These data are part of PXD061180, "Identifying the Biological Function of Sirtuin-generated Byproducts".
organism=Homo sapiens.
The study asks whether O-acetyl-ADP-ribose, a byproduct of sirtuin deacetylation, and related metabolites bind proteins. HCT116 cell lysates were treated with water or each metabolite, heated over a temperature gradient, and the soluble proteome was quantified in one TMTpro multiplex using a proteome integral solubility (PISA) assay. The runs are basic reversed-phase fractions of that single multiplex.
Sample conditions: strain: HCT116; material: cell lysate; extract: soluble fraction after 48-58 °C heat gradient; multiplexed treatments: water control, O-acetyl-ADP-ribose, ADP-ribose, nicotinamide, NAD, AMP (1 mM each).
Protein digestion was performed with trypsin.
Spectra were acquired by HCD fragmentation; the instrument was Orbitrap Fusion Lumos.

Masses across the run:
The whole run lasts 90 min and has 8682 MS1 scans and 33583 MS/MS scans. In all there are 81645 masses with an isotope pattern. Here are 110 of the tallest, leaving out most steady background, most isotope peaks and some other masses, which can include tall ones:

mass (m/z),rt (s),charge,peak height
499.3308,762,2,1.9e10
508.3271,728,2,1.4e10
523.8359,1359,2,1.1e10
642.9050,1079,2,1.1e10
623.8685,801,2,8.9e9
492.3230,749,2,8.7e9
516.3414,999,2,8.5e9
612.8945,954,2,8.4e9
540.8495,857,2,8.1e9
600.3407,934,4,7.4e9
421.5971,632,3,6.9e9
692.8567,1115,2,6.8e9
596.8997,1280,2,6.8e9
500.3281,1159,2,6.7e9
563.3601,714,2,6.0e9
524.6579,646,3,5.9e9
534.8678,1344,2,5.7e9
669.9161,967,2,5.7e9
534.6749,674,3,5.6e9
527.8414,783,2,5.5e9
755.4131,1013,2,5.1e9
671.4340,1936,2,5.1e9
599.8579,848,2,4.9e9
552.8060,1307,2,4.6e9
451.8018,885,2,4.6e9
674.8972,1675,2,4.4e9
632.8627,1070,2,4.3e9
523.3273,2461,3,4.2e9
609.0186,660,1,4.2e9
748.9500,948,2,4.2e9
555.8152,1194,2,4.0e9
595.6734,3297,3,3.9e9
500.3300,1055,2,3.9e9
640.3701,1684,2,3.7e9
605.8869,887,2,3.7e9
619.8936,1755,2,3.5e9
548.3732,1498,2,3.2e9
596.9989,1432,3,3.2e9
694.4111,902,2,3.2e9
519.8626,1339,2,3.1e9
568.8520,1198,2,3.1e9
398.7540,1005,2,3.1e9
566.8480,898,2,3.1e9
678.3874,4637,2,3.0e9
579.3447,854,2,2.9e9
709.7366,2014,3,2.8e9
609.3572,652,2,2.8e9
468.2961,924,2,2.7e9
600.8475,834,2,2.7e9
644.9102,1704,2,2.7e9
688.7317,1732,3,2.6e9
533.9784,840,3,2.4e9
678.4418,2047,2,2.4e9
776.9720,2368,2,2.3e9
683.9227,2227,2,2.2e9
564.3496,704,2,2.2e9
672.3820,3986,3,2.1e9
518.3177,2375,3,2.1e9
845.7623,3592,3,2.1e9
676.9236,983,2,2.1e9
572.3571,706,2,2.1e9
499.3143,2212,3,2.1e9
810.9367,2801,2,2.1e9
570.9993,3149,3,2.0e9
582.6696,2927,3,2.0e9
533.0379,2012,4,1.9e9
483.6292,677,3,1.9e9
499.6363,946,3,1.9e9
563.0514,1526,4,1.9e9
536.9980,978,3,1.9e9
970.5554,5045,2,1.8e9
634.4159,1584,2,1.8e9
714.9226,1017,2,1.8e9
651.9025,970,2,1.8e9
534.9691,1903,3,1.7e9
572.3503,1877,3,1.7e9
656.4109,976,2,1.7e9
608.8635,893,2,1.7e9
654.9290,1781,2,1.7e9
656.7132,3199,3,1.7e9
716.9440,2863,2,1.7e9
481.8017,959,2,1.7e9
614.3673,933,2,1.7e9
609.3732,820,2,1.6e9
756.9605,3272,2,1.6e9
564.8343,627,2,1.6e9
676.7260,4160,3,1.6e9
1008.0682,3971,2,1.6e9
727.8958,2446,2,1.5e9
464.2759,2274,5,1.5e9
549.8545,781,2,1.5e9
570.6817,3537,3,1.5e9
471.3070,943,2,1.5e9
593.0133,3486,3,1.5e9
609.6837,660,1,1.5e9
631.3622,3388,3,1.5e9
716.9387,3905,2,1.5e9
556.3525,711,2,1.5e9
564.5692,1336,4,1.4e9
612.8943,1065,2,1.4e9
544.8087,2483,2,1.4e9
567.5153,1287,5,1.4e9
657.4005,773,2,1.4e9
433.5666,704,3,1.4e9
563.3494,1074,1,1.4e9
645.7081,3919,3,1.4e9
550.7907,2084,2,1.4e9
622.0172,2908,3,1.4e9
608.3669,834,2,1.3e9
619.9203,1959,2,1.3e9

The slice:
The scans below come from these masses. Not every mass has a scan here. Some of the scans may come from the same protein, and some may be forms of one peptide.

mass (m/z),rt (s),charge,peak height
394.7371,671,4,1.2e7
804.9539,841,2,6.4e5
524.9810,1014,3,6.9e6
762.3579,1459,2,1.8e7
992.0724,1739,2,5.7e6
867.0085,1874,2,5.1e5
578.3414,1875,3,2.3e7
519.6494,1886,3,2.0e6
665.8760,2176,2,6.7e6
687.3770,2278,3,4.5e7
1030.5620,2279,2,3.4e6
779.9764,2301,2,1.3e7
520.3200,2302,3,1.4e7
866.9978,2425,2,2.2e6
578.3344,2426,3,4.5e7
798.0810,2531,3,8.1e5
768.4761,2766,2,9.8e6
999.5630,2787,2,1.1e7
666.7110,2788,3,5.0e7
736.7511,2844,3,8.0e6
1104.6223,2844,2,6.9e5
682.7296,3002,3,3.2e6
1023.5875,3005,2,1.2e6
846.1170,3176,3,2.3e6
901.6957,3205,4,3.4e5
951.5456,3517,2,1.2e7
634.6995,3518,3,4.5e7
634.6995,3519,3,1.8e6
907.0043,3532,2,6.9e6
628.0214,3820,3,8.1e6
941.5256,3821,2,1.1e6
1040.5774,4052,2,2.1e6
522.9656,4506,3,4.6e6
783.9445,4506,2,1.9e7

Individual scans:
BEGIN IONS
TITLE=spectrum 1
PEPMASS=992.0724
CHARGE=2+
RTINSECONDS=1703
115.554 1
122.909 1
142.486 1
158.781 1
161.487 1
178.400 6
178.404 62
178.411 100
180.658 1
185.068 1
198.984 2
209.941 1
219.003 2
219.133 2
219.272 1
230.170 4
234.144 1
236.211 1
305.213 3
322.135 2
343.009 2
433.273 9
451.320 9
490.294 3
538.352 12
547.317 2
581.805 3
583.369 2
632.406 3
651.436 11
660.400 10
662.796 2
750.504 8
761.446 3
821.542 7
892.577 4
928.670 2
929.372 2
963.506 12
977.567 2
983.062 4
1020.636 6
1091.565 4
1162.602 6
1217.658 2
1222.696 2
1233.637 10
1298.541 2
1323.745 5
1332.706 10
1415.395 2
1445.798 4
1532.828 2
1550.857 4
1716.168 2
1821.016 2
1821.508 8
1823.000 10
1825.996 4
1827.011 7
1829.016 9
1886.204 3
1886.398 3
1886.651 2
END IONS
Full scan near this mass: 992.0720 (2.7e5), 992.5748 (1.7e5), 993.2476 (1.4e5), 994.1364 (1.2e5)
Ions assigned: y1+ 451.320 | y2+ 538.352 | y3+ 651.436 | y4+ 750.504 | y5+ 821.542 | y6+ 892.577 | y7+ 1020.636 | y9+ 1222.696 | y10+ 1323.745 | b1+ 433.273 | b2+ 490.294 | b3+ 547.317 | b4+ 660.400 | b5+ 761.446 | b7+ 963.506 | b8+ 1091.565 | b9+ 1162.602 | b10+ 1233.637 | b11+ 1332.706 | b12+ 1445.798 | b13+ 1532.828 | a4+ 632.406 | p-H2O++ 983.062 | whole tag 305.213
Proposed peptide: (tmtpro)-QGGITSDQAAVISK(tmtpro) [99%]
Protein: COMM domain-containing protein 1 (COMMD1, Q8N668)

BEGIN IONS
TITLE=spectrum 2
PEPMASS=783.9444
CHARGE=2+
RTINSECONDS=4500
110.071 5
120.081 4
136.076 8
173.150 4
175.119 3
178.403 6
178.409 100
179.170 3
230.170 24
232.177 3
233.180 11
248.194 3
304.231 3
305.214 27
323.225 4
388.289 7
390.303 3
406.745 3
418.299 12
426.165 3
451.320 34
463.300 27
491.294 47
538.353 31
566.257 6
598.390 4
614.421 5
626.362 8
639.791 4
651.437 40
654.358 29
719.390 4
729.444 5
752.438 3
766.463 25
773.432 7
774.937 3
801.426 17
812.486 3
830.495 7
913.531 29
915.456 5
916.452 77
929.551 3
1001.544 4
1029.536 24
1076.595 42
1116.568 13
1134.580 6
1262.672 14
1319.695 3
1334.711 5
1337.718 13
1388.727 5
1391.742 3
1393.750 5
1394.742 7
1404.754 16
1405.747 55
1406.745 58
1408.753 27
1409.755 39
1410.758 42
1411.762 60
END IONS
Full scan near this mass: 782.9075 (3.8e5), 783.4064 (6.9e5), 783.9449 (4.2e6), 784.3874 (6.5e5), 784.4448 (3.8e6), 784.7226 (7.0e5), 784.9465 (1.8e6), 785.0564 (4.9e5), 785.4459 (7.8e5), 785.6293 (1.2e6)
Ions assigned: y1+ 451.320 | y2+ 538.353 | y3+ 651.437 | y4+ 766.463 | y5+ 913.531 | y6+ 1076.595 | b1+ 491.294 | b2+ 654.358 | b3+ 801.426 | b4+ 916.452 | b5+ 1029.536 | b6+ 1116.568 | a1+ 463.300 | a2+ 626.362 | a3+ 773.432 | a5+ 1001.544 | p-H2O++ 774.937 | internal YFD 426.165 | imm. F 120.081 | imm. Y 136.076 | whole tag 305.214
Proposed peptide: (tmtpro)-WYFDLSK(tmtpro) [99%]
Protein: Amyloid beta precursor like protein 2 (APLP2, Q06481)

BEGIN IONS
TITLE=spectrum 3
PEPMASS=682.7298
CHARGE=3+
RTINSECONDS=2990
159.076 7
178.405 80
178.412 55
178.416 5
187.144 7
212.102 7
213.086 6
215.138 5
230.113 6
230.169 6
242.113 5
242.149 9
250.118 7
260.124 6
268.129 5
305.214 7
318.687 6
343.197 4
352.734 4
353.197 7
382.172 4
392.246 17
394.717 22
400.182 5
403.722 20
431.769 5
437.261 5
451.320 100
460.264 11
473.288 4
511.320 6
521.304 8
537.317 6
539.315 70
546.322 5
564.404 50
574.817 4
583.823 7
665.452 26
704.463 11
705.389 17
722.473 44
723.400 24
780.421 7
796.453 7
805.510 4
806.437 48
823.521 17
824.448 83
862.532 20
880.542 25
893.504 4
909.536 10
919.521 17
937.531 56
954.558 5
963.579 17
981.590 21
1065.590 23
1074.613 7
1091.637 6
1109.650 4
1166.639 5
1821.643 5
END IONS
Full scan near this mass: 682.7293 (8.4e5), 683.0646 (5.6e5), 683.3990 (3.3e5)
Ions assigned: y1+ 451.320 | y2+ 564.404 | y3+ 665.452 | y4+ 722.473 | y5+ 823.521 | y6+ 880.542 | y7+ 981.590 | y8+ 1109.650 | b1+ 392.246 | b2+ 539.315 | b4+ 723.400 | b5+ 824.448 | b6+ 937.531 | b7+ 1065.590 | b8+ 1166.639 | y4-H2O+ 704.463 | y4-H2O++ 352.734 | y5-H2O+ 805.510 | y6-H2O+ 862.532 | y6-H2O++ 431.769 | y7-H2O+ 963.579 | y8-H2O+ 1091.637 | y8-H2O++ 546.322 | b2-H2O+ 521.304 | b4-H2O+ 705.389 | b5-H2O+ 806.437 | b6-H2O+ 919.521 | a2+ 511.320 | a5+ 796.453 | a6+ 909.536 | internal TG 159.076 | internal TL-CO 187.144 | internal QT-H2O 212.102 | internal TL 215.138 | internal QT 230.113 | internal TGT-H2O 242.113 | internal LQ 242.149 | internal TGT 260.124 | internal TLQ 343.197 | whole tag 305.214
Proposed peptide: (tmtpro)-SFPSTLQTGTGTLK(tmtpro) [99%]
Protein: Puromycin-sensitive aminopeptidase (NPEPPS, P55786) (or a close relative)

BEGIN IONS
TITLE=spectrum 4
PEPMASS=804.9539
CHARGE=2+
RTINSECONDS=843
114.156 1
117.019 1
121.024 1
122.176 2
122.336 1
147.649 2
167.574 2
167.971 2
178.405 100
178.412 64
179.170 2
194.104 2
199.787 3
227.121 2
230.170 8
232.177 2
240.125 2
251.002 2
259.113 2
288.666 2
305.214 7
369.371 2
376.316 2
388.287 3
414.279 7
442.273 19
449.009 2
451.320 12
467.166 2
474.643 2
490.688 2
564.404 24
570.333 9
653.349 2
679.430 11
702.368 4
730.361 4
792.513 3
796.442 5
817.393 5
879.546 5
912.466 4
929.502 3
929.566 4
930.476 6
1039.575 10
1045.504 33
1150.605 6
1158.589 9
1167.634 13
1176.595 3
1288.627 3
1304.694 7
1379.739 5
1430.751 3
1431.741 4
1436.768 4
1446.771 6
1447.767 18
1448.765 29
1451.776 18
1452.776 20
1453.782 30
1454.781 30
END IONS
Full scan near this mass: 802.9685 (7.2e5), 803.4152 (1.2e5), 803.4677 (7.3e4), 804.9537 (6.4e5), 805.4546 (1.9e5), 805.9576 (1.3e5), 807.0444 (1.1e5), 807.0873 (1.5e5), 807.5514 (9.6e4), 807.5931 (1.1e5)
Ions assigned: y1+ 451.320 | y2+ 564.404 | y3+ 679.430 | y4+ 792.513 | y5+ 879.546 | y6+ 1039.575 | y7+ 1167.634 | b1+ 442.273 | b2+ 570.333 | b3+ 730.361 | b4+ 817.393 | b5+ 930.476 | b6+ 1045.504 | b7+ 1158.589 | y7-NH3+ 1150.605 | b5-H2O+ 912.466 | a1+ 414.279 | a3+ 702.368 | p-NH3++ 796.442 | whole tag 305.214
Proposed peptide: (tmtpro)-HQC(cam)SIDLK(tmtpro) [99%]
Protein: Protein DDI1 homolog 2 (DDI2, Q5TDH0) (or a close relative)

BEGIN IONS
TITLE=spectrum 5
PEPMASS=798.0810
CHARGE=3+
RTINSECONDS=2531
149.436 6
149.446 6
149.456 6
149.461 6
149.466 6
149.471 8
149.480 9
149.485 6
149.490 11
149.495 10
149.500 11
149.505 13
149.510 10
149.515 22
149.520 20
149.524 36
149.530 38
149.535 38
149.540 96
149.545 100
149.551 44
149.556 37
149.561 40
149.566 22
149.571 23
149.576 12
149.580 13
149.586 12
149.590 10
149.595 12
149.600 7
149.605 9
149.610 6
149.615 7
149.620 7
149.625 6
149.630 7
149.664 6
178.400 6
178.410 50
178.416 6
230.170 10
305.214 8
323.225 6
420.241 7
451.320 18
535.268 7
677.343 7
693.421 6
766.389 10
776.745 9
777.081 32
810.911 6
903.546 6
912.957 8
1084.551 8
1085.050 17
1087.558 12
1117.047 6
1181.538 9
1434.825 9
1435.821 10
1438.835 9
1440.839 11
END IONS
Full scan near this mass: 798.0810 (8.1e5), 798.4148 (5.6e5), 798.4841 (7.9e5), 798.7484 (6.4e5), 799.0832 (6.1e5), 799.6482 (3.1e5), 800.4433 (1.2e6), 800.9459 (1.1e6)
Ions assigned: none
Proposed peptide: none found

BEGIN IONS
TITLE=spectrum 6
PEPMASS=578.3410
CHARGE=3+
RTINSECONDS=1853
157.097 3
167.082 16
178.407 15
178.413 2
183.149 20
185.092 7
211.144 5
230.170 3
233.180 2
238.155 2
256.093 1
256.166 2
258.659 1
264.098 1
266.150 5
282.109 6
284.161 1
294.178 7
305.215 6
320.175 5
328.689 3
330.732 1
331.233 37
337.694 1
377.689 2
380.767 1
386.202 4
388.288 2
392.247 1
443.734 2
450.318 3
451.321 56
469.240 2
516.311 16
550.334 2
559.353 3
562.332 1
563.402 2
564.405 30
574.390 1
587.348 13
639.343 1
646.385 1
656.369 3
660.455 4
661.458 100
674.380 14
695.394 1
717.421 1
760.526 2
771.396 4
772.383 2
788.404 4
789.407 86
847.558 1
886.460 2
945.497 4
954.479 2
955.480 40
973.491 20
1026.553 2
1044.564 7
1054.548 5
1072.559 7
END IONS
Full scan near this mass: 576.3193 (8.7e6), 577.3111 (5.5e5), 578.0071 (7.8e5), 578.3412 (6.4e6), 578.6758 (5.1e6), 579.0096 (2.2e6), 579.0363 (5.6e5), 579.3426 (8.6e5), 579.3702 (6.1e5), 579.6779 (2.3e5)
Ions assigned: y1+ 451.321 | y2+ 564.405 | y3+ 661.458 | y3++ 331.233 | y4+ 760.526 | y4++ 380.767 | y5+ 847.558 | b2+ 516.311 | b3+ 587.348 | b4+ 674.380 | b5+ 789.407 | b6+ 886.460 | b7+ 973.491 | b8+ 1072.559 | b4-H2O+ 656.369 | b5-H2O+ 771.396 | b5-NH3+ 772.383 | b7-H2O+ 955.480 | b8-H2O+ 1054.548 | a3+ 559.353 | a4+ 646.385 | a7+ 945.497 | a8+ 1044.564 | internal PS-CO 157.097 | internal PS-H2O 167.082 | internal PL-CO 183.149 | internal PS 185.092 | internal PL 211.144 | internal PSV-H2O 266.150 | internal PSV 284.161 | whole tag 305.215
Proposed peptide: (tmtpro)-PNASDPSVPLK(tmtpro) [99%]
Protein: Mitochondrial genome maintenance exonuclease 1 (MGME1, Q9BQP7)

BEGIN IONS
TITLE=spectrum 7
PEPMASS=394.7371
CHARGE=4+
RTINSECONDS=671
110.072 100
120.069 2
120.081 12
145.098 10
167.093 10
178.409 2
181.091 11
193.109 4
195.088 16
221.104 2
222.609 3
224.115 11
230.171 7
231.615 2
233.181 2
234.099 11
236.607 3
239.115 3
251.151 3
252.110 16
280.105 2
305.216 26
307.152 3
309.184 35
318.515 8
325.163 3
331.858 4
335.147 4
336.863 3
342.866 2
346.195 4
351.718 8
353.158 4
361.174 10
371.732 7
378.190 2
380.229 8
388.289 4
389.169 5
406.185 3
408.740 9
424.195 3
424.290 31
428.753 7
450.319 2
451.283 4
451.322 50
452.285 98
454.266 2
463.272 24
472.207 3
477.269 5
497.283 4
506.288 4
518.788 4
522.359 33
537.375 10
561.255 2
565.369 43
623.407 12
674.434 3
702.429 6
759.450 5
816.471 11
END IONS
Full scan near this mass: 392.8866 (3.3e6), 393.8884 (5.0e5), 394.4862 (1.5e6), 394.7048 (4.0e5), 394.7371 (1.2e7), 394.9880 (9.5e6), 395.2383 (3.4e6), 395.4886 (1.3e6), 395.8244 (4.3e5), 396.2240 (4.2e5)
Ions assigned: y1+ 451.322 | y2+ 522.359 | y3+ 623.407 | y7++ 506.288 | b1+ 452.285 | b2+ 565.369 | b3+ 702.429 | b3++ 351.718 | b4+ 759.450 | b4++ 380.229 | b5+ 816.471 | b5++ 408.740 | b6++ 477.269 | b6+++ 318.515 | y4-H2O++ 371.732 | y6-H2O++ 428.753 | y7-H2O++ 497.283 | b7-H2O++ 518.788 | a1+ 424.290 | a2+ 537.375 | a3+ 674.434 | internal HG-CO 167.093 | internal HG 195.088 | internal HT-H2O 221.104 | internal HT 239.115 | internal IH 251.151 | internal HGG 252.110 | internal GGHT 353.158 | internal HGGH 389.169 | imm. H 110.072 | imm. F 120.081 | whole tag 305.216
Proposed peptide: (tmtpro)-FIHGGHTAK(tmtpro) [99%]
Protein: Histone-binding protein RBBP4 (RBBP4, Q09028) (or a close relative)

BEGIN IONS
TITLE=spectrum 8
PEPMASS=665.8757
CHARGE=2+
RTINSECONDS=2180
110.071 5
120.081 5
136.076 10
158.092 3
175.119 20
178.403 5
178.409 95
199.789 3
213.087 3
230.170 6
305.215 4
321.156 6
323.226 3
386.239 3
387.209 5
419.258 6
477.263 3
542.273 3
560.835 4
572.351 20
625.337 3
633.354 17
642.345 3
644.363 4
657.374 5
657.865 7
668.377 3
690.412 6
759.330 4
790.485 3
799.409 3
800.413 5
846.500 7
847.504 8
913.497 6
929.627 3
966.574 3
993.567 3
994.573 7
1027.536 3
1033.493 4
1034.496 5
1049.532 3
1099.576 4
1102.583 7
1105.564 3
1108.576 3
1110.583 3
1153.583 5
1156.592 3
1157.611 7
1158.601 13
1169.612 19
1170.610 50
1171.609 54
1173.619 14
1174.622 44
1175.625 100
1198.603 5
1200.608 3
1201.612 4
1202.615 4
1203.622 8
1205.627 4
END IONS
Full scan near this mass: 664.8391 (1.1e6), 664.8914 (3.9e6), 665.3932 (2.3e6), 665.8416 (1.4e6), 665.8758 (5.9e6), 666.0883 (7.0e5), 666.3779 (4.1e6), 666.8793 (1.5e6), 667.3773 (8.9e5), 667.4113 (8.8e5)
Ions assigned: y1+ 175.119 | y4+ 542.273 | y7+ 799.409 | b1+ 419.258 | b4+ 690.412 | b6+ 846.500 | b7+ 993.567 | y1-NH3+ 158.092 | y2-NH3+ 321.156 | imm. F 120.081 | imm. Y 136.076 | whole tag 305.215
Proposed peptide: (tmtpro)-NLGTVGFYR [90%]
Protein: Puromycin-sensitive aminopeptidase (NPEPPS, P55786)

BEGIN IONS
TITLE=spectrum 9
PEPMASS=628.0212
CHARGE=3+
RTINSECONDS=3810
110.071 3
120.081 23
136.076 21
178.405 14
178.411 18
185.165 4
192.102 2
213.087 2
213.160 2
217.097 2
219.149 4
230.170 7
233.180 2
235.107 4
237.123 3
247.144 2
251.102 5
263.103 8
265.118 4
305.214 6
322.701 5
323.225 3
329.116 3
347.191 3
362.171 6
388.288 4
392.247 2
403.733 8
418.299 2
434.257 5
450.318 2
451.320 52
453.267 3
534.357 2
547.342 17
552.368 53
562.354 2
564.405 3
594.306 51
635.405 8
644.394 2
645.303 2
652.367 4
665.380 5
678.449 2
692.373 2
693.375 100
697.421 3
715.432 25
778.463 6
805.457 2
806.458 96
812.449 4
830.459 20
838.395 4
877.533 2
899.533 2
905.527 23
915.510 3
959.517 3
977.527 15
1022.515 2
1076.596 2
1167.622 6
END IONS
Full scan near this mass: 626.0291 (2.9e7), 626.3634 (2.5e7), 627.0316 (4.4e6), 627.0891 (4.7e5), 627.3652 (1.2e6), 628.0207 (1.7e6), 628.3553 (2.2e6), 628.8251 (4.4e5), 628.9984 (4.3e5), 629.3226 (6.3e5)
Ions assigned: y1+ 451.320 | y2+ 552.368 | y3+ 715.432 | y4+ 830.459 | y5+ 977.527 | y6+ 1076.596 | b1+ 392.247 | b3+ 594.306 | b4+ 693.375 | b5+ 806.458 | b6+ 905.527 | b8+ 1167.622 | y2-H2O+ 534.357 | y3-H2O+ 697.421 | y4-H2O+ 812.449 | y5-H2O+ 959.517 | a4+ 665.380 | a5+ 778.463 | a6+ 877.533 | internal VL-CO 185.165 | internal VL 213.160 | internal VF-CO 219.149 | internal FD-CO 235.107 | internal YT-CO 237.123 | internal VF 247.144 | internal FD 263.103 | internal YT 265.118 | internal VFD 362.171 | imm. F 120.081 | imm. Y 136.076 | whole tag 305.214
Proposed peptide: (tmtpro)-SSDVLVFDYTK(tmtpro) [99%]
Protein: Histone-binding protein RBBP4 (RBBP4, Q09028) (or a close relative)

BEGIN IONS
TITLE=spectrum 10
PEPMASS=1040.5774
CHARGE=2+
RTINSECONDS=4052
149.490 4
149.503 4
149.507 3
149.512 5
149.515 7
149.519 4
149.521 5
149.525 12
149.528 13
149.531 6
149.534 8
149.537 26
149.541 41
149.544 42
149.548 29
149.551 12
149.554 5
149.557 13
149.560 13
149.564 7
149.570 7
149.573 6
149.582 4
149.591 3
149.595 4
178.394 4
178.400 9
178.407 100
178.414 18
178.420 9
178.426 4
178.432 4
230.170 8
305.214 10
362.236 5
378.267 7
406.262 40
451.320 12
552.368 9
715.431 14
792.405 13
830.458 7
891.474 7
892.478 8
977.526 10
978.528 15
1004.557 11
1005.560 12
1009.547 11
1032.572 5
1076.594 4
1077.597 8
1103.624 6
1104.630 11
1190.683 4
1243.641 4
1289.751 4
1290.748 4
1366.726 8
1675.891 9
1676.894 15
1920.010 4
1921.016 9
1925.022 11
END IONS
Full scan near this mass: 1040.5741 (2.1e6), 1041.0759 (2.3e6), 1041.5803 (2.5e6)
Compared with scan 9, the neutral mass is about 198.10 Da heavier. Shared peaks include scan 9's y1+, y2+, y3+, y4+, y5+ and y6+. Moved by the same mass: that scan's b3+ to 792.405 (b5+ here), b4+ to 891.474 (b6+ here), b5+ to 1004.557 (b7+ here), b6+ to 1103.624 (b8+ here).
Ions assigned: y1+ 451.320 | y2+ 552.368 | y3+ 715.431 | y4+ 830.458 | y5+ 977.526 | y6+ 1076.594 | b1+ 406.262 | b5+ 792.405 | b6+ 891.474 | b7+ 1004.557 | b8+ 1103.624 | a1+ 378.267 | whole tag 305.214 | b6+ isotope 892.478 | b7+ isotope 1005.560
Proposed peptide: (tmtpro)-TPSSDVLVFDYTK(tmtpro) [99%]
Protein: Histone-binding protein RBBP4 (RBBP4, Q09028) (or a close relative)

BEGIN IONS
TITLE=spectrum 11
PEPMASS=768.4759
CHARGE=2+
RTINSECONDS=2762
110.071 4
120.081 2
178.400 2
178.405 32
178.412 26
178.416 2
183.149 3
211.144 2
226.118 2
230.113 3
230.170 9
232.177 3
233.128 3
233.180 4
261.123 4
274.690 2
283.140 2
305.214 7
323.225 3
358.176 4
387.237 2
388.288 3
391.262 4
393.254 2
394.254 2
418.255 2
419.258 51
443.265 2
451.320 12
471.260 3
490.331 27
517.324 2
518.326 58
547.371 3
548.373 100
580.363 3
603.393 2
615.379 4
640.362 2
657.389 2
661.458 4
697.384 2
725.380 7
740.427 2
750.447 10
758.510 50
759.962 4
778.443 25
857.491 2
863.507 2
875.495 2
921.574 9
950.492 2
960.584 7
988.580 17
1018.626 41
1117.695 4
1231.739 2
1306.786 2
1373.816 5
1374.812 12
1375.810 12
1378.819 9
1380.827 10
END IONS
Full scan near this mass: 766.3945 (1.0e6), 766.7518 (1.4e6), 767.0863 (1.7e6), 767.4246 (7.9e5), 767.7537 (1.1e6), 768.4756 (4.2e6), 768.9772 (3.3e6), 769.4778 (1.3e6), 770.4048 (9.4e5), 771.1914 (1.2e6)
Ions assigned: y1+ 451.320 | y2+ 548.373 | y3+ 661.458 | y4+ 758.510 | y5+ 921.574 | y6+ 1018.626 | y7+ 1117.695 | b1+ 419.258 | b2+ 518.326 | b3+ 615.379 | b4+ 778.443 | b5+ 875.495 | b6+ 988.580 | b5-H2O+ 857.491 | a1+ 391.262 | a2+ 490.331 | a4+ 750.447 | a6+ 960.584 | p-NH3++ 759.962 | internal PL-CO 183.149 | internal PL 211.144 | internal PY-CO 233.128 | internal PY 261.123 | internal PYP 358.176 | internal PYPL 471.260 | whole tag 305.214
Proposed peptide: (tmtpro)-NVPYPLPK(tmtpro) [99%]
Protein: Puromycin-sensitive aminopeptidase (NPEPPS, P55786) (or a close relative)

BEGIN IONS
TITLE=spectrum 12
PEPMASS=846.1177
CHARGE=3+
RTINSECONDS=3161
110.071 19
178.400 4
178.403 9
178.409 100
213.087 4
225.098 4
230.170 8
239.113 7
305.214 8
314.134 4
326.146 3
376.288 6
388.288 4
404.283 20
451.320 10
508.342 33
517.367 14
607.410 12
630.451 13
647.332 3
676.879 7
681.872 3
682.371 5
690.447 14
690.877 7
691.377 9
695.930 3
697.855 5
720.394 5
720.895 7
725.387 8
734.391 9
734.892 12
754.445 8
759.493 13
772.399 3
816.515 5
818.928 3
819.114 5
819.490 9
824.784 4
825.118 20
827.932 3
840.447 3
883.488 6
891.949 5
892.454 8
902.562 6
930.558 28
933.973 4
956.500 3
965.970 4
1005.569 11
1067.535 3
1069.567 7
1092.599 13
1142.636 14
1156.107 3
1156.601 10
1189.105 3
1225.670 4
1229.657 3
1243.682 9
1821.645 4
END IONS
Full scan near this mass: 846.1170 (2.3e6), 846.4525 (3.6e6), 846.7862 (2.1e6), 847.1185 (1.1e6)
Ions assigned: y1+ 451.320 | y2+ 508.342 | y3+ 607.410 | y4+ 754.445 | y5+ 883.488 | y6+ 1069.567 | y7+ 1156.601 | y8++ 647.332 | y9++ 697.855 | b1+ 404.283 | b2+ 517.367 | b3+ 630.451 | b4+ 759.493 | b5+ 816.515 | b6+ 930.558 | b8+ 1142.636 | b9+ 1243.682 | b10++ 690.877 | b11++ 734.391 | b13++ 891.949 | y4-CH4SO+ 690.447 | y5-CH4SO+ 819.490 | y6-CH4SO+ 1005.569 | y7-CH4SO+ 1092.599 | y8-CH4SO+ 1229.657 | b9-H2O+ 1225.670 | b10-H2O++ 681.872 | b11-H2O++ 725.387 | a1+ 376.288 | a6+ 902.562 | p-CH4SO+++ 824.784 | p-NH3+++ 840.447 | internal PD 213.087 | internal HS 225.098 | internal TH 239.113 | internal PDT 314.134 | internal THS 326.146 | imm. H 110.071 | whole tag 305.214 | b10-H2O++ isotope 682.371 | b10++ isotope 691.377 | b11++ isotope 734.892 | b13++ isotope 892.454
Proposed peptide: (tmtpro)-VLLEGNPDTHSWEM(ox)VGK(tmtpro) [99%]
Protein: Ubiquitin-associated protein 2-like (UBAP2L, Q14157)

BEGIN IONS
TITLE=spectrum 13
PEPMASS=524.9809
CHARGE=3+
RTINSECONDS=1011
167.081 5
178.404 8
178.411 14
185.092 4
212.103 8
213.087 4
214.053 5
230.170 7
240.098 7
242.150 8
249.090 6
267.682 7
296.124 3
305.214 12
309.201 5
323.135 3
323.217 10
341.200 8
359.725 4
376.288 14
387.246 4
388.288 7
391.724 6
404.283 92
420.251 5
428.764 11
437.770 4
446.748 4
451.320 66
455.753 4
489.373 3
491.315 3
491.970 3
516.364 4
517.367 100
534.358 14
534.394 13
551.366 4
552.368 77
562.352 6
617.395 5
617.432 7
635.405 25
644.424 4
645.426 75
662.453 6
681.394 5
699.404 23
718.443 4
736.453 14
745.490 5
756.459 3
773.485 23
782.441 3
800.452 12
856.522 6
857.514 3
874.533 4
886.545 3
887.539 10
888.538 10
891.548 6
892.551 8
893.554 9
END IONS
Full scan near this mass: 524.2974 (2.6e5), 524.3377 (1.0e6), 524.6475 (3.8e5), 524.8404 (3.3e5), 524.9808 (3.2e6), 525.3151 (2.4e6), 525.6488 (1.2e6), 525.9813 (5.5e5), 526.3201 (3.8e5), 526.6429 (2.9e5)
Ions assigned: y1+ 451.320 | y2+ 552.368 | y3+ 699.404 | y4+ 800.452 | b1+ 404.283 | b2+ 517.367 | b3+ 645.426 | b4+ 773.485 | b5+ 874.533 | y2-H2O+ 534.358 | y2-H2O++ 267.682 | y3-CH4SO+ 635.405 | y3-H2O+ 681.394 | y3-H2O++ 341.200 | y4-CH4SO+ 736.453 | y4-H2O+ 782.441 | y4-H2O++ 391.724 | y5-H2O++ 455.753 | b4-NH3+ 756.459 | b5-H2O+ 856.522 | b5-NH3+ 857.514 | a1+ 376.288 | a2+ 489.373 | a3+ 617.432 | a4+ 745.490 | internal LQ 242.150 | internal TM(ox) 249.090 | whole tag 305.214
Proposed peptide: (tmtpro)-VLQQTM(ox)TK(tmtpro) [99%]
Protein: Mitochondrial genome maintenance exonuclease 1 (MGME1, Q9BQP7)

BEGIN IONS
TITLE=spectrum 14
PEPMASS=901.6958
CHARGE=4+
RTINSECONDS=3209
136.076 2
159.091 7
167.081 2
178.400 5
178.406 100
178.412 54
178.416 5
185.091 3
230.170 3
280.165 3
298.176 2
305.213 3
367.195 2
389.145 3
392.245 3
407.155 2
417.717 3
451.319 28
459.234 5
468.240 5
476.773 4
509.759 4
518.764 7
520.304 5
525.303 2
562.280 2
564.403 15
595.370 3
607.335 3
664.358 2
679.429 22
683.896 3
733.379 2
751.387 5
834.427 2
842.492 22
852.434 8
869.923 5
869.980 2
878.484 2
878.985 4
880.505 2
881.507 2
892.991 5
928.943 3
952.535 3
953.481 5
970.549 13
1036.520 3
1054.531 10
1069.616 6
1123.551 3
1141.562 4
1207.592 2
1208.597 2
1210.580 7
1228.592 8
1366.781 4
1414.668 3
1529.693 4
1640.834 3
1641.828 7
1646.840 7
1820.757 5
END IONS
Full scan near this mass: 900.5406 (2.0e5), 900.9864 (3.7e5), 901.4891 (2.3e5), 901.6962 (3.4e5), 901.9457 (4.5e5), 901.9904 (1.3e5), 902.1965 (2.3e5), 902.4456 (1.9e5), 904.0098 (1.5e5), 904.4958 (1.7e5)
Ions assigned: y1+ 451.319 | y2+ 564.403 | y3+ 679.429 | y4+ 842.492 | y5+ 970.549 | y6+ 1069.616 | y9+ 1366.781 | y9++ 683.896 | b1+ 392.245 | b2+ 520.304 | b3+ 607.335 | b4+ 664.358 | b5+ 751.387 | b6+ 852.434 | b7+ 953.481 | b8+ 1054.531 | b9+ 1141.562 | b10+ 1228.592 | b11+ 1414.668 | b12+ 1529.693 | y5-H2O+ 952.535 | y5-H2O++ 476.773 | b5-H2O+ 733.379 | b6-H2O+ 834.427 | b8-H2O+ 1036.520 | b9-H2O+ 1123.551 | b10-H2O+ 1210.580 | internal SP-H2O 167.081 | internal SP 185.091 | internal PSL-H2O 280.165 | internal PSL 298.176 | internal SWD 389.145 | internal QYD 407.155 | internal PSLVQ 525.303 | imm. Y 136.076 | imm. W 159.091 | whole tag 305.213
Proposed peptide: (tmtpro)-SQSGSTTTSSWDM(ox)GSTTQSPSLVQYDLK(tmtpro) [99%]
Protein: Ubiquitin-associated protein 2-like (UBAP2L, Q14157)

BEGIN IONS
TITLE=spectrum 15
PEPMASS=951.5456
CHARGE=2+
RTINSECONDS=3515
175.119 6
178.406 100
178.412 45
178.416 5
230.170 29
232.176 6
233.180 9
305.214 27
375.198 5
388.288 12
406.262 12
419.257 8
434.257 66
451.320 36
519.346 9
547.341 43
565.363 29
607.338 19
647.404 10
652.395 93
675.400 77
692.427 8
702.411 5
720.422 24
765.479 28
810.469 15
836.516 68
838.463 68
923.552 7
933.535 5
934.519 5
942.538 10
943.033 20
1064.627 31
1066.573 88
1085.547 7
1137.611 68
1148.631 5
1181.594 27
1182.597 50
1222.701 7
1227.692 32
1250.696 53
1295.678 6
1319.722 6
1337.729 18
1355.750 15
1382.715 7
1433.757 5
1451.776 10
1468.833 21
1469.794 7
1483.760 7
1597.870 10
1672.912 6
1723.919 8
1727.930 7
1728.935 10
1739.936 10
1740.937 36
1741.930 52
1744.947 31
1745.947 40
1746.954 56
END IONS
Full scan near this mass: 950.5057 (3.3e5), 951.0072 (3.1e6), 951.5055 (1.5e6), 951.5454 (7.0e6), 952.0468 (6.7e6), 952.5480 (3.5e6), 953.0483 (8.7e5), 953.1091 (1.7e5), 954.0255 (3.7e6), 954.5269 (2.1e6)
Ions assigned: y1+ 451.320 | y2+ 565.363 | y3+ 652.395 | y4+ 765.479 | y5+ 836.516 | y7+ 1064.627 | y8+ 1227.692 | y9+ 1355.750 | y10+ 1468.833 | b1+ 434.257 | b2+ 547.341 | b3+ 675.400 | b4+ 838.463 | b6+ 1066.573 | b7+ 1137.611 | b8+ 1250.696 | b9+ 1337.729 | b10+ 1451.776 | b5-H2O+ 933.535 | b5-NH3+ 934.519 | b9-H2O+ 1319.722 | b10-H2O+ 1433.757 | a1+ 406.262 | a2+ 519.346 | a3+ 647.404 | a4+ 810.469 | a8+ 1222.701 | p-H2O++ 942.538 | p-NH3++ 943.033 | whole tag 305.214
Proposed peptide: (tmtpro)-ELQYIDAISNK(tmtpro) [99%]
Protein: BAR/IMD domain-containing adapter protein 2 (BAIAP2, Q9UQB8)
Likely co-fragmented peptide: (tmtpro)-NTSLPPLWSPEAER (2+), giving y1+ 175.119 | y3+ 375.198 | b3+ 607.338 | b4+ 720.422 | y10+ 1181.594

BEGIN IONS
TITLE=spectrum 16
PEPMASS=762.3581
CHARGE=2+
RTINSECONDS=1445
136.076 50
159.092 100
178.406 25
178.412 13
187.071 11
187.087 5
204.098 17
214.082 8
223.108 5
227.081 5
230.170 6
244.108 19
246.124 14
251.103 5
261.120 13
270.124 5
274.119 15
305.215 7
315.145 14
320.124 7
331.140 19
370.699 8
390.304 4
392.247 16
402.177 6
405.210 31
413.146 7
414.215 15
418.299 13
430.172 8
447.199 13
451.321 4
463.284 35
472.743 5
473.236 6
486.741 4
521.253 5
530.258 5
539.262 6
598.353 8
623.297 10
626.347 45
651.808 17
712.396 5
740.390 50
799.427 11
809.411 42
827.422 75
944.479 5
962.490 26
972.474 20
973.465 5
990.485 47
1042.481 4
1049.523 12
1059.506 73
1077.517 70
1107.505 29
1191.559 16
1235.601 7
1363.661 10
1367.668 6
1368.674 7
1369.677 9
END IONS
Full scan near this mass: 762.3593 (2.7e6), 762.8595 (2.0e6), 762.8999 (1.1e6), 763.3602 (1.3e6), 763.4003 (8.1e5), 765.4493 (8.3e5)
Ions assigned: y2+ 204.098 | y3+ 261.120 | y4+ 447.199 | b1+ 392.247 | b2+ 463.284 | b3+ 626.347 | b4+ 740.390 | b5+ 827.422 | b6+ 990.485 | b7+ 1077.517 | y2-NH3+ 187.071 | y4-NH3+ 430.172 | b5-H2O+ 809.411 | b6-H2O+ 972.474 | b6-NH3+ 973.465 | b7-H2O+ 1059.506 | a3+ 598.353 | a4+ 712.396 | a5+ 799.427 | a6+ 962.490 | a7+ 1049.523 | internal SY-CO 223.108 | internal WG 244.108 | internal SW-CO 246.124 | internal SY 251.103 | internal SW 274.119 | internal WGA 315.145 | internal SWG 331.140 | internal SWGA 402.177 | imm. Y 136.076 | imm. W 159.092 | whole tag 305.215
Proposed peptide: (tmtpro)-SAYNSYSWGAN [99%]
Protein: Ubiquitin-associated protein 2-like (UBAP2L, Q14157)

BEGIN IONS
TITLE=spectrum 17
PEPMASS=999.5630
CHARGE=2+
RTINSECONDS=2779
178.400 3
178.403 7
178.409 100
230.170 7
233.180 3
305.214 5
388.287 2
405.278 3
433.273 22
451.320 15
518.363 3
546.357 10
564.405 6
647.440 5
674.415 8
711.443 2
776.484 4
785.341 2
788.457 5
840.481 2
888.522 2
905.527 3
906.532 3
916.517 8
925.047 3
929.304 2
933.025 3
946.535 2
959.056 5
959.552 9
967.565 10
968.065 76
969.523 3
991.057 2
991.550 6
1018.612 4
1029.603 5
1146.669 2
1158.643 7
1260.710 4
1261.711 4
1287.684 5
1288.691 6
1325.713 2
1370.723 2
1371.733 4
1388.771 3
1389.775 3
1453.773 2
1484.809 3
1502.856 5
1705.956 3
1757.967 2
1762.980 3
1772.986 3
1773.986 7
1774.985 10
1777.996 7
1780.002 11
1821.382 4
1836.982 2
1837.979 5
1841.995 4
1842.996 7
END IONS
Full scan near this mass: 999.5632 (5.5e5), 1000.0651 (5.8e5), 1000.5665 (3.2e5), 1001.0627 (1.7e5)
Ions assigned: y1+ 451.320 | y2+ 564.405 | y3+ 711.443 | y4+ 840.481 | y5+ 969.523 | b1+ 433.273 | b2+ 546.357 | b3+ 674.415 | b4+ 788.457 | b5+ 916.517 | b6+ 1029.603 | b7+ 1158.643 | b8+ 1287.684 | y3-CH4SO+ 647.440 | y4-CH4SO+ 776.484 | y5-CH4SO+ 905.527 | y6-CH4SO+ 1018.612 | y7-CH4SO+ 1146.669 | y8-CH4SO+ 1260.710 | y9-CH4SO+ 1388.771 | b9-CH4SO+ 1370.723 | a1+ 405.278 | a2+ 518.363 | a5+ 888.522 | p-CH4SO++ 967.565 | p-NH3++ 991.057 | whole tag 305.214 | y5-CH4SO+ isotope 906.532 | y8-CH4SO+ isotope 1261.711 | b8+ isotope 1288.691 | y9-CH4SO+ isotope 1389.775
Proposed peptide: (tmtpro)-QIQNQLEEM(ox)LK(tmtpro) [99%]
Protein: BAR/IMD domain-containing adapter protein 2 (BAIAP2, Q9UQB8)

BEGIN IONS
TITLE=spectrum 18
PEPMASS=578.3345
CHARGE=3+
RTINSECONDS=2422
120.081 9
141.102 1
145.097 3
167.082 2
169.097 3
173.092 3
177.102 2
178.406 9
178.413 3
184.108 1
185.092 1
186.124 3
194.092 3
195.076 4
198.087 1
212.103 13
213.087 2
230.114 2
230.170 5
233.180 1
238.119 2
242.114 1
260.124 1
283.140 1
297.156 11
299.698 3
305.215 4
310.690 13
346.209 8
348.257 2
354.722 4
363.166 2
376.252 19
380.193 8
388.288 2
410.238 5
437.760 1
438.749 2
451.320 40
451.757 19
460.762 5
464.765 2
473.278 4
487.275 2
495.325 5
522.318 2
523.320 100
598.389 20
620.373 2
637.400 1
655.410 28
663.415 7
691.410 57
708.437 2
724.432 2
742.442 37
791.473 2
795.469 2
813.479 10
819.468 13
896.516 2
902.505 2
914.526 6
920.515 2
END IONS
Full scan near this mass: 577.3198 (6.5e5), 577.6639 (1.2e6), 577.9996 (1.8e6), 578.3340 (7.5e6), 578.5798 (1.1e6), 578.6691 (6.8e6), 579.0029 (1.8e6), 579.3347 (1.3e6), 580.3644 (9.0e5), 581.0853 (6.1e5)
Ions assigned: y1+ 451.320 | y2+ 598.389 | y2++ 299.698 | y3+ 655.410 | y4+ 742.442 | y5+ 813.479 | y6+ 914.526 | b1+ 376.252 | b2+ 523.320 | b3+ 620.373 | b4+ 691.410 | b5+ 819.468 | b6+ 920.515 | y3-H2O+ 637.400 | y4-H2O+ 724.432 | y5-H2O+ 795.469 | y6-H2O+ 896.516 | b6-H2O+ 902.505 | a1+ 348.257 | a2+ 495.325 | a4+ 663.415 | a5+ 791.473 | internal PA-CO 141.102 | internal TA-CO 145.097 | internal PA 169.097 | internal TA 173.092 | internal QT-H2O 212.103 | internal QT 230.114 | internal TAS-H2O 242.114 | internal TAS 260.124 | internal PAQ 297.156 | internal ASGF 363.166 | imm. F 120.081 | whole tag 305.215
Proposed peptide: (tmtpro)-AFPAQTASGFK(tmtpro) [99%]
Protein: BAR/IMD domain-containing adapter protein 2 (BAIAP2, Q9UQB8)

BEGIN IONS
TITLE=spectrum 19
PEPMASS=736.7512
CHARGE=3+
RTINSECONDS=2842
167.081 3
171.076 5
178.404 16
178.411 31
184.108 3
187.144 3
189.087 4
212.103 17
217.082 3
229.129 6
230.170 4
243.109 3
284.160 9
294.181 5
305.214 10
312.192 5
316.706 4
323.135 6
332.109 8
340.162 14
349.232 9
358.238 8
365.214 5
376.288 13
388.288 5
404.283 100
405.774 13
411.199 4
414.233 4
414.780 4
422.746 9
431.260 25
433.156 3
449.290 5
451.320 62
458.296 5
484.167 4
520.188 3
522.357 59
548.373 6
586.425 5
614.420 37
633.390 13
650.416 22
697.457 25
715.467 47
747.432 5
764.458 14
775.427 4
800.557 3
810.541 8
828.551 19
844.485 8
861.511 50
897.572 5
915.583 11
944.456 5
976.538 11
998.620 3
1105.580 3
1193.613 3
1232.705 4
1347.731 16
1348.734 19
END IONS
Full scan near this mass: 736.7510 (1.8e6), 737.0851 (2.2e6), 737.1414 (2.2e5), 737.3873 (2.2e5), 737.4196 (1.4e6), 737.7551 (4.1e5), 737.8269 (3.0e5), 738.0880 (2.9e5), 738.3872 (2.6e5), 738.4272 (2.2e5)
Ions assigned: y1+ 451.320 | y2+ 522.357 | y3+ 650.416 | y4+ 764.458 | y5+ 861.511 | y5++ 431.260 | y6+ 976.538 | y7+ 1105.580 | b1+ 404.283 | b3+ 614.420 | b4+ 715.467 | b5+ 828.551 | b6+ 915.583 | b9+ 1232.705 | b10+ 1347.731 | y3-NH3+ 633.390 | y4-NH3+ 747.432 | y5-NH3+ 844.485 | y5-NH3++ 422.746 | b4-H2O+ 697.457 | b5-H2O+ 810.541 | b6-H2O+ 897.572 | b7-H2O+ 998.620 | a1+ 376.288 | a3+ 586.425 | a5+ 800.557 | internal ST-H2O 171.076 | internal PN-CO 184.108 | internal ST 189.087 | internal PN 212.103 | internal SE 217.082 | internal NQ 243.109 | internal PIT-H2O 294.181 | internal PIT 312.192 | internal SED 332.109 | internal PNQ 340.162 | internal PNQA 411.199 | internal TSED 433.156 | whole tag 305.214 | b10+ isotope 1348.734
Proposed peptide: (tmtpro)-VPITISTSEDPNQAK(tmtpro) [99%]
Protein: Puromycin-sensitive aminopeptidase (NPEPPS, P55786)

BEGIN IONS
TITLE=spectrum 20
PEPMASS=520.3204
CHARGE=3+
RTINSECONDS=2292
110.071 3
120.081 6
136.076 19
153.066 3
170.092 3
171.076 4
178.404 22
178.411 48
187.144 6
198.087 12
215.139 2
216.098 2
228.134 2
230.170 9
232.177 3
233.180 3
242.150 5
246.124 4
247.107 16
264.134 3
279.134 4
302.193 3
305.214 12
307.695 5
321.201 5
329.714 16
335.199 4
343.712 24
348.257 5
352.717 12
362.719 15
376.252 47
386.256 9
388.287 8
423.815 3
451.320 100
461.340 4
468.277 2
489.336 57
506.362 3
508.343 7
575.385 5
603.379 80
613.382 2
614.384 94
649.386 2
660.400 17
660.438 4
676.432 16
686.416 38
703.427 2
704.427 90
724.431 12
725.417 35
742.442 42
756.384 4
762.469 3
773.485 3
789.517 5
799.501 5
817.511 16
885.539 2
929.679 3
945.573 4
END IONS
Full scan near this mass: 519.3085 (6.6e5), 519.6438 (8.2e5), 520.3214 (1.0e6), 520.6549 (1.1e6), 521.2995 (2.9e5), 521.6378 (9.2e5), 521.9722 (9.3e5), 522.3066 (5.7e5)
Ions assigned: y1+ 451.320 | y2+ 614.384 | y2++ 307.695 | y3+ 742.442 | b1+ 376.252 | b2+ 489.336 | b3+ 603.379 | b4+ 704.427 | b5+ 817.511 | b6+ 945.573 | y3-H2O+ 724.431 | y3-NH3+ 725.417 | b4-H2O+ 686.416 | b5-H2O+ 799.501 | a1+ 348.257 | a2+ 461.340 | a3+ 575.385 | a4+ 676.432 | a5+ 789.517 | internal TL-CO 187.144 | internal NT-H2O 198.087 | internal TL 215.139 | internal NT 216.098 | internal LN 228.134 | internal LQ 242.150 | imm. Y 136.076 | whole tag 305.214
Proposed peptide: (tmtpro)-ALNTLQYK(tmtpro) [99%]
Protein: DCC-interacting protein 13-alpha (APPL1, Q9UKG1)

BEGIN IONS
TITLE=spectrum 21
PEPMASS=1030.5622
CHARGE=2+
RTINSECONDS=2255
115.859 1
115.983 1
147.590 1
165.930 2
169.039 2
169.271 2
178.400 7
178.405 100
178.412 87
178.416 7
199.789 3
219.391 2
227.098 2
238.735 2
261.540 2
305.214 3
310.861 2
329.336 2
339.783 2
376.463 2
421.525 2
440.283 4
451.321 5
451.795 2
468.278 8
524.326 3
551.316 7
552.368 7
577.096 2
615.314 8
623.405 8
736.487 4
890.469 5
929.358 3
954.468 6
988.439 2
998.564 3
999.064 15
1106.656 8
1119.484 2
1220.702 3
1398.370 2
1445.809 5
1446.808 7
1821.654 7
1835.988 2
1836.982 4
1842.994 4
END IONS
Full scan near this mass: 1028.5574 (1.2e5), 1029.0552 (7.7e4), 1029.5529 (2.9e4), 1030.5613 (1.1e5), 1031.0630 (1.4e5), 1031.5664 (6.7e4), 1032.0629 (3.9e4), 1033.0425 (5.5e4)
Ions assigned: y1+ 451.321 | y2+ 552.368 | y3+ 623.405 | y4+ 736.487 | y7+ 1106.656 | y8+ 1220.702 | y10+ 1445.809 | b1+ 468.278 | b2+ 615.314 | b5+ 954.468 | b2-CH4SO+ 551.316 | b5-CH4SO+ 890.469 | a1+ 440.283 | p-CH4SO++ 998.564 | whole tag 305.214 | y10+ isotope 1446.808
Proposed peptide: (tmtpro)-YM(ox)PQNPC(cam)IIATK(tmtpro) [99%]
Protein: Histone-binding protein RBBP4 (RBBP4, Q09028)

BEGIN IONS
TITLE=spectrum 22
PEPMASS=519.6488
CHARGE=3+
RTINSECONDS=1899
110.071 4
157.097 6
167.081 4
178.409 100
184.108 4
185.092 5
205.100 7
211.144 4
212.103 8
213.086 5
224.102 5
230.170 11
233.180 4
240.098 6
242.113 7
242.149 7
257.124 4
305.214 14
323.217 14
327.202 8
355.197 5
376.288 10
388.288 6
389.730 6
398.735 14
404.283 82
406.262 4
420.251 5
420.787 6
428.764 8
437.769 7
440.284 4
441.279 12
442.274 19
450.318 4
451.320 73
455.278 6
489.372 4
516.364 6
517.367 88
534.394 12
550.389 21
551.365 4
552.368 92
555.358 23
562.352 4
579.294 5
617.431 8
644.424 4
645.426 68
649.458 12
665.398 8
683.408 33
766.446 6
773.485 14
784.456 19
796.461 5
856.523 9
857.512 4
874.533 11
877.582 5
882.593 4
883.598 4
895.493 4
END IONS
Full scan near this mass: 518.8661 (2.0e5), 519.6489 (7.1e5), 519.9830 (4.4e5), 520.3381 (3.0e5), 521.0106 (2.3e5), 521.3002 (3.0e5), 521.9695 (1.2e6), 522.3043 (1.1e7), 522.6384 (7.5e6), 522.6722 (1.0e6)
Against scan 13, this peptide measures about 16.00 Da lighter. The peaks in common include scan 13's b1+, b2+, b3+, b4+, b5+, y1+ and y2+. Moved by the same mass: scan 13's y3+ to 683.408, y4+ to 784.456.
Ions assigned: y1+ 451.320 | y2+ 552.368 | y3+ 683.408 | y4+ 784.456 | b1+ 404.283 | b2+ 517.367 | b3+ 645.426 | b4+ 773.485 | b5+ 874.533 | y3-H2O+ 665.398 | y4-H2O+ 766.446 | y5-NH3+ 895.493 | b5-H2O+ 856.523 | b5-NH3+ 857.512 | a1+ 376.288 | a2+ 489.372 | a3+ 617.431 | internal LQ 242.149 | internal QQ 257.124 | whole tag 305.214
Proposed peptide: (tmtpro)-VLQQTMTK(tmtpro) [99%]
Protein: Mitochondrial genome maintenance exonuclease 1 (MGME1, Q9BQP7)

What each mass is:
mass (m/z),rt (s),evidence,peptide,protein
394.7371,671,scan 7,(tmtpro)-FIHGGHTAK(tmtpro),RBBP4 (or a close relative)
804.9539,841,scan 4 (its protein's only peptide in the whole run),(tmtpro)-HQC(cam)SIDLK(tmtpro),DDI2 (or a close relative) (rests on one peptide)
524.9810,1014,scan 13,(tmtpro)-VLQQTM(ox)TK(tmtpro),MGME1
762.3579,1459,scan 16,(tmtpro)-SAYNSYSWGAN,UBAP2L
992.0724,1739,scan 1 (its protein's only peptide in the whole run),(tmtpro)-QGGITSDQAAVISK(tmtpro),COMMD1 (rests on one peptide)
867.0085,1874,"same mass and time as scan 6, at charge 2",(tmtpro)-PNASDPSVPLK(tmtpro),MGME1
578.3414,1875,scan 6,(tmtpro)-PNASDPSVPLK(tmtpro),MGME1
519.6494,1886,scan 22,(tmtpro)-VLQQTMTK(tmtpro),MGME1
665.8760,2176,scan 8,(tmtpro)-NLGTVGFYR,NPEPPS
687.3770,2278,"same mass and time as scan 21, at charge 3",(tmtpro)-YM(ox)PQNPC(cam)IIATK(tmtpro),RBBP4
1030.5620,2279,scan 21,(tmtpro)-YM(ox)PQNPC(cam)IIATK(tmtpro),RBBP4
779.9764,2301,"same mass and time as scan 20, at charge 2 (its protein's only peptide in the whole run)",(tmtpro)-ALNTLQYK(tmtpro),APPL1 (rests on one peptide)
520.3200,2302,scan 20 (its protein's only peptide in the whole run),(tmtpro)-ALNTLQYK(tmtpro),APPL1 (rests on one peptide)
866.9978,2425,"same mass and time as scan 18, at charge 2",(tmtpro)-AFPAQTASGFK(tmtpro),BAIAP2
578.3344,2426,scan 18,(tmtpro)-AFPAQTASGFK(tmtpro),BAIAP2
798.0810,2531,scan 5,unlabelled,-
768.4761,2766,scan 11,(tmtpro)-NVPYPLPK(tmtpro),NPEPPS (or a close relative)
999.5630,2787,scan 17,(tmtpro)-QIQNQLEEM(ox)LK(tmtpro),BAIAP2
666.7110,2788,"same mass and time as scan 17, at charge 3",(tmtpro)-QIQNQLEEM(ox)LK(tmtpro),BAIAP2
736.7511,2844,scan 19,(tmtpro)-VPITISTSEDPNQAK(tmtpro),NPEPPS
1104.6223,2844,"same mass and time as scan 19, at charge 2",(tmtpro)-VPITISTSEDPNQAK(tmtpro),NPEPPS
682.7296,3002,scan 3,(tmtpro)-SFPSTLQTGTGTLK(tmtpro),NPEPPS (or a close relative)
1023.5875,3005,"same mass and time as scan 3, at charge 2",(tmtpro)-SFPSTLQTGTGTLK(tmtpro),NPEPPS (or a close relative)
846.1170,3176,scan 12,(tmtpro)-VLLEGNPDTHSWEM(ox)VGK(tmtpro),UBAP2L
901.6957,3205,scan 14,(tmtpro)-SQSGSTTTSSWDM(ox)GSTTQSPSLVQYDLK(tmtpro),UBAP2L
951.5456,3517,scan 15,(tmtpro)-ELQYIDAISNK(tmtpro),BAIAP2
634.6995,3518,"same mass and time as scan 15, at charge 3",(tmtpro)-ELQYIDAISNK(tmtpro),BAIAP2
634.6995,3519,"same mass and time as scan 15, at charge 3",(tmtpro)-ELQYIDAISNK(tmtpro),BAIAP2
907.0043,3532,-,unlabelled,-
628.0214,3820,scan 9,(tmtpro)-SSDVLVFDYTK(tmtpro),RBBP4 (or a close relative)
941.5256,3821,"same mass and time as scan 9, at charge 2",(tmtpro)-SSDVLVFDYTK(tmtpro),RBBP4 (or a close relative)
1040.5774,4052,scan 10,(tmtpro)-TPSSDVLVFDYTK(tmtpro),RBBP4 (or a close relative)
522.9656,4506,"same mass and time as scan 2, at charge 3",(tmtpro)-WYFDLSK(tmtpro),APLP2
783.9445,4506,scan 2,(tmtpro)-WYFDLSK(tmtpro),APLP2

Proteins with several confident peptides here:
- Scans 3, 8, 11 and 19: 4 peptides of Puromycin-sensitive aminopeptidase (NPEPPS, P55786). These scans cover residues 132-145, 297-304, 542-556 and 582-590 of its 919 residues. 2 of the peptides could also come from a close relative.
- Scans 6, 13 and 22: 2 peptides of Mitochondrial genome maintenance exonuclease 1 (MGME1, Q9BQP7). These scans cover residues 112-122 and 136-143 of its 344 residues.
- Scans 7, 9, 10 and 21: 4 peptides of Histone-binding protein RBBP4 (RBBP4, Q09028). These scans cover residues 132-156 and 368-376 of its 425 residues. 3 of the peptides could also come from a close relative.
- Scans 12, 14 and 16: 3 peptides of Ubiquitin-associated protein 2-like (UBAP2L, Q14157). These scans cover residues 85-101, 380-407 and 1077-1087 of its 1087 residues.
- Scans 15, 17 and 18: 3 peptides of BAR/IMD domain-containing adapter protein 2 (BAIAP2, Q9UQB8). These scans cover residues 85-95, 161-171 and 477-487 of its 552 residues.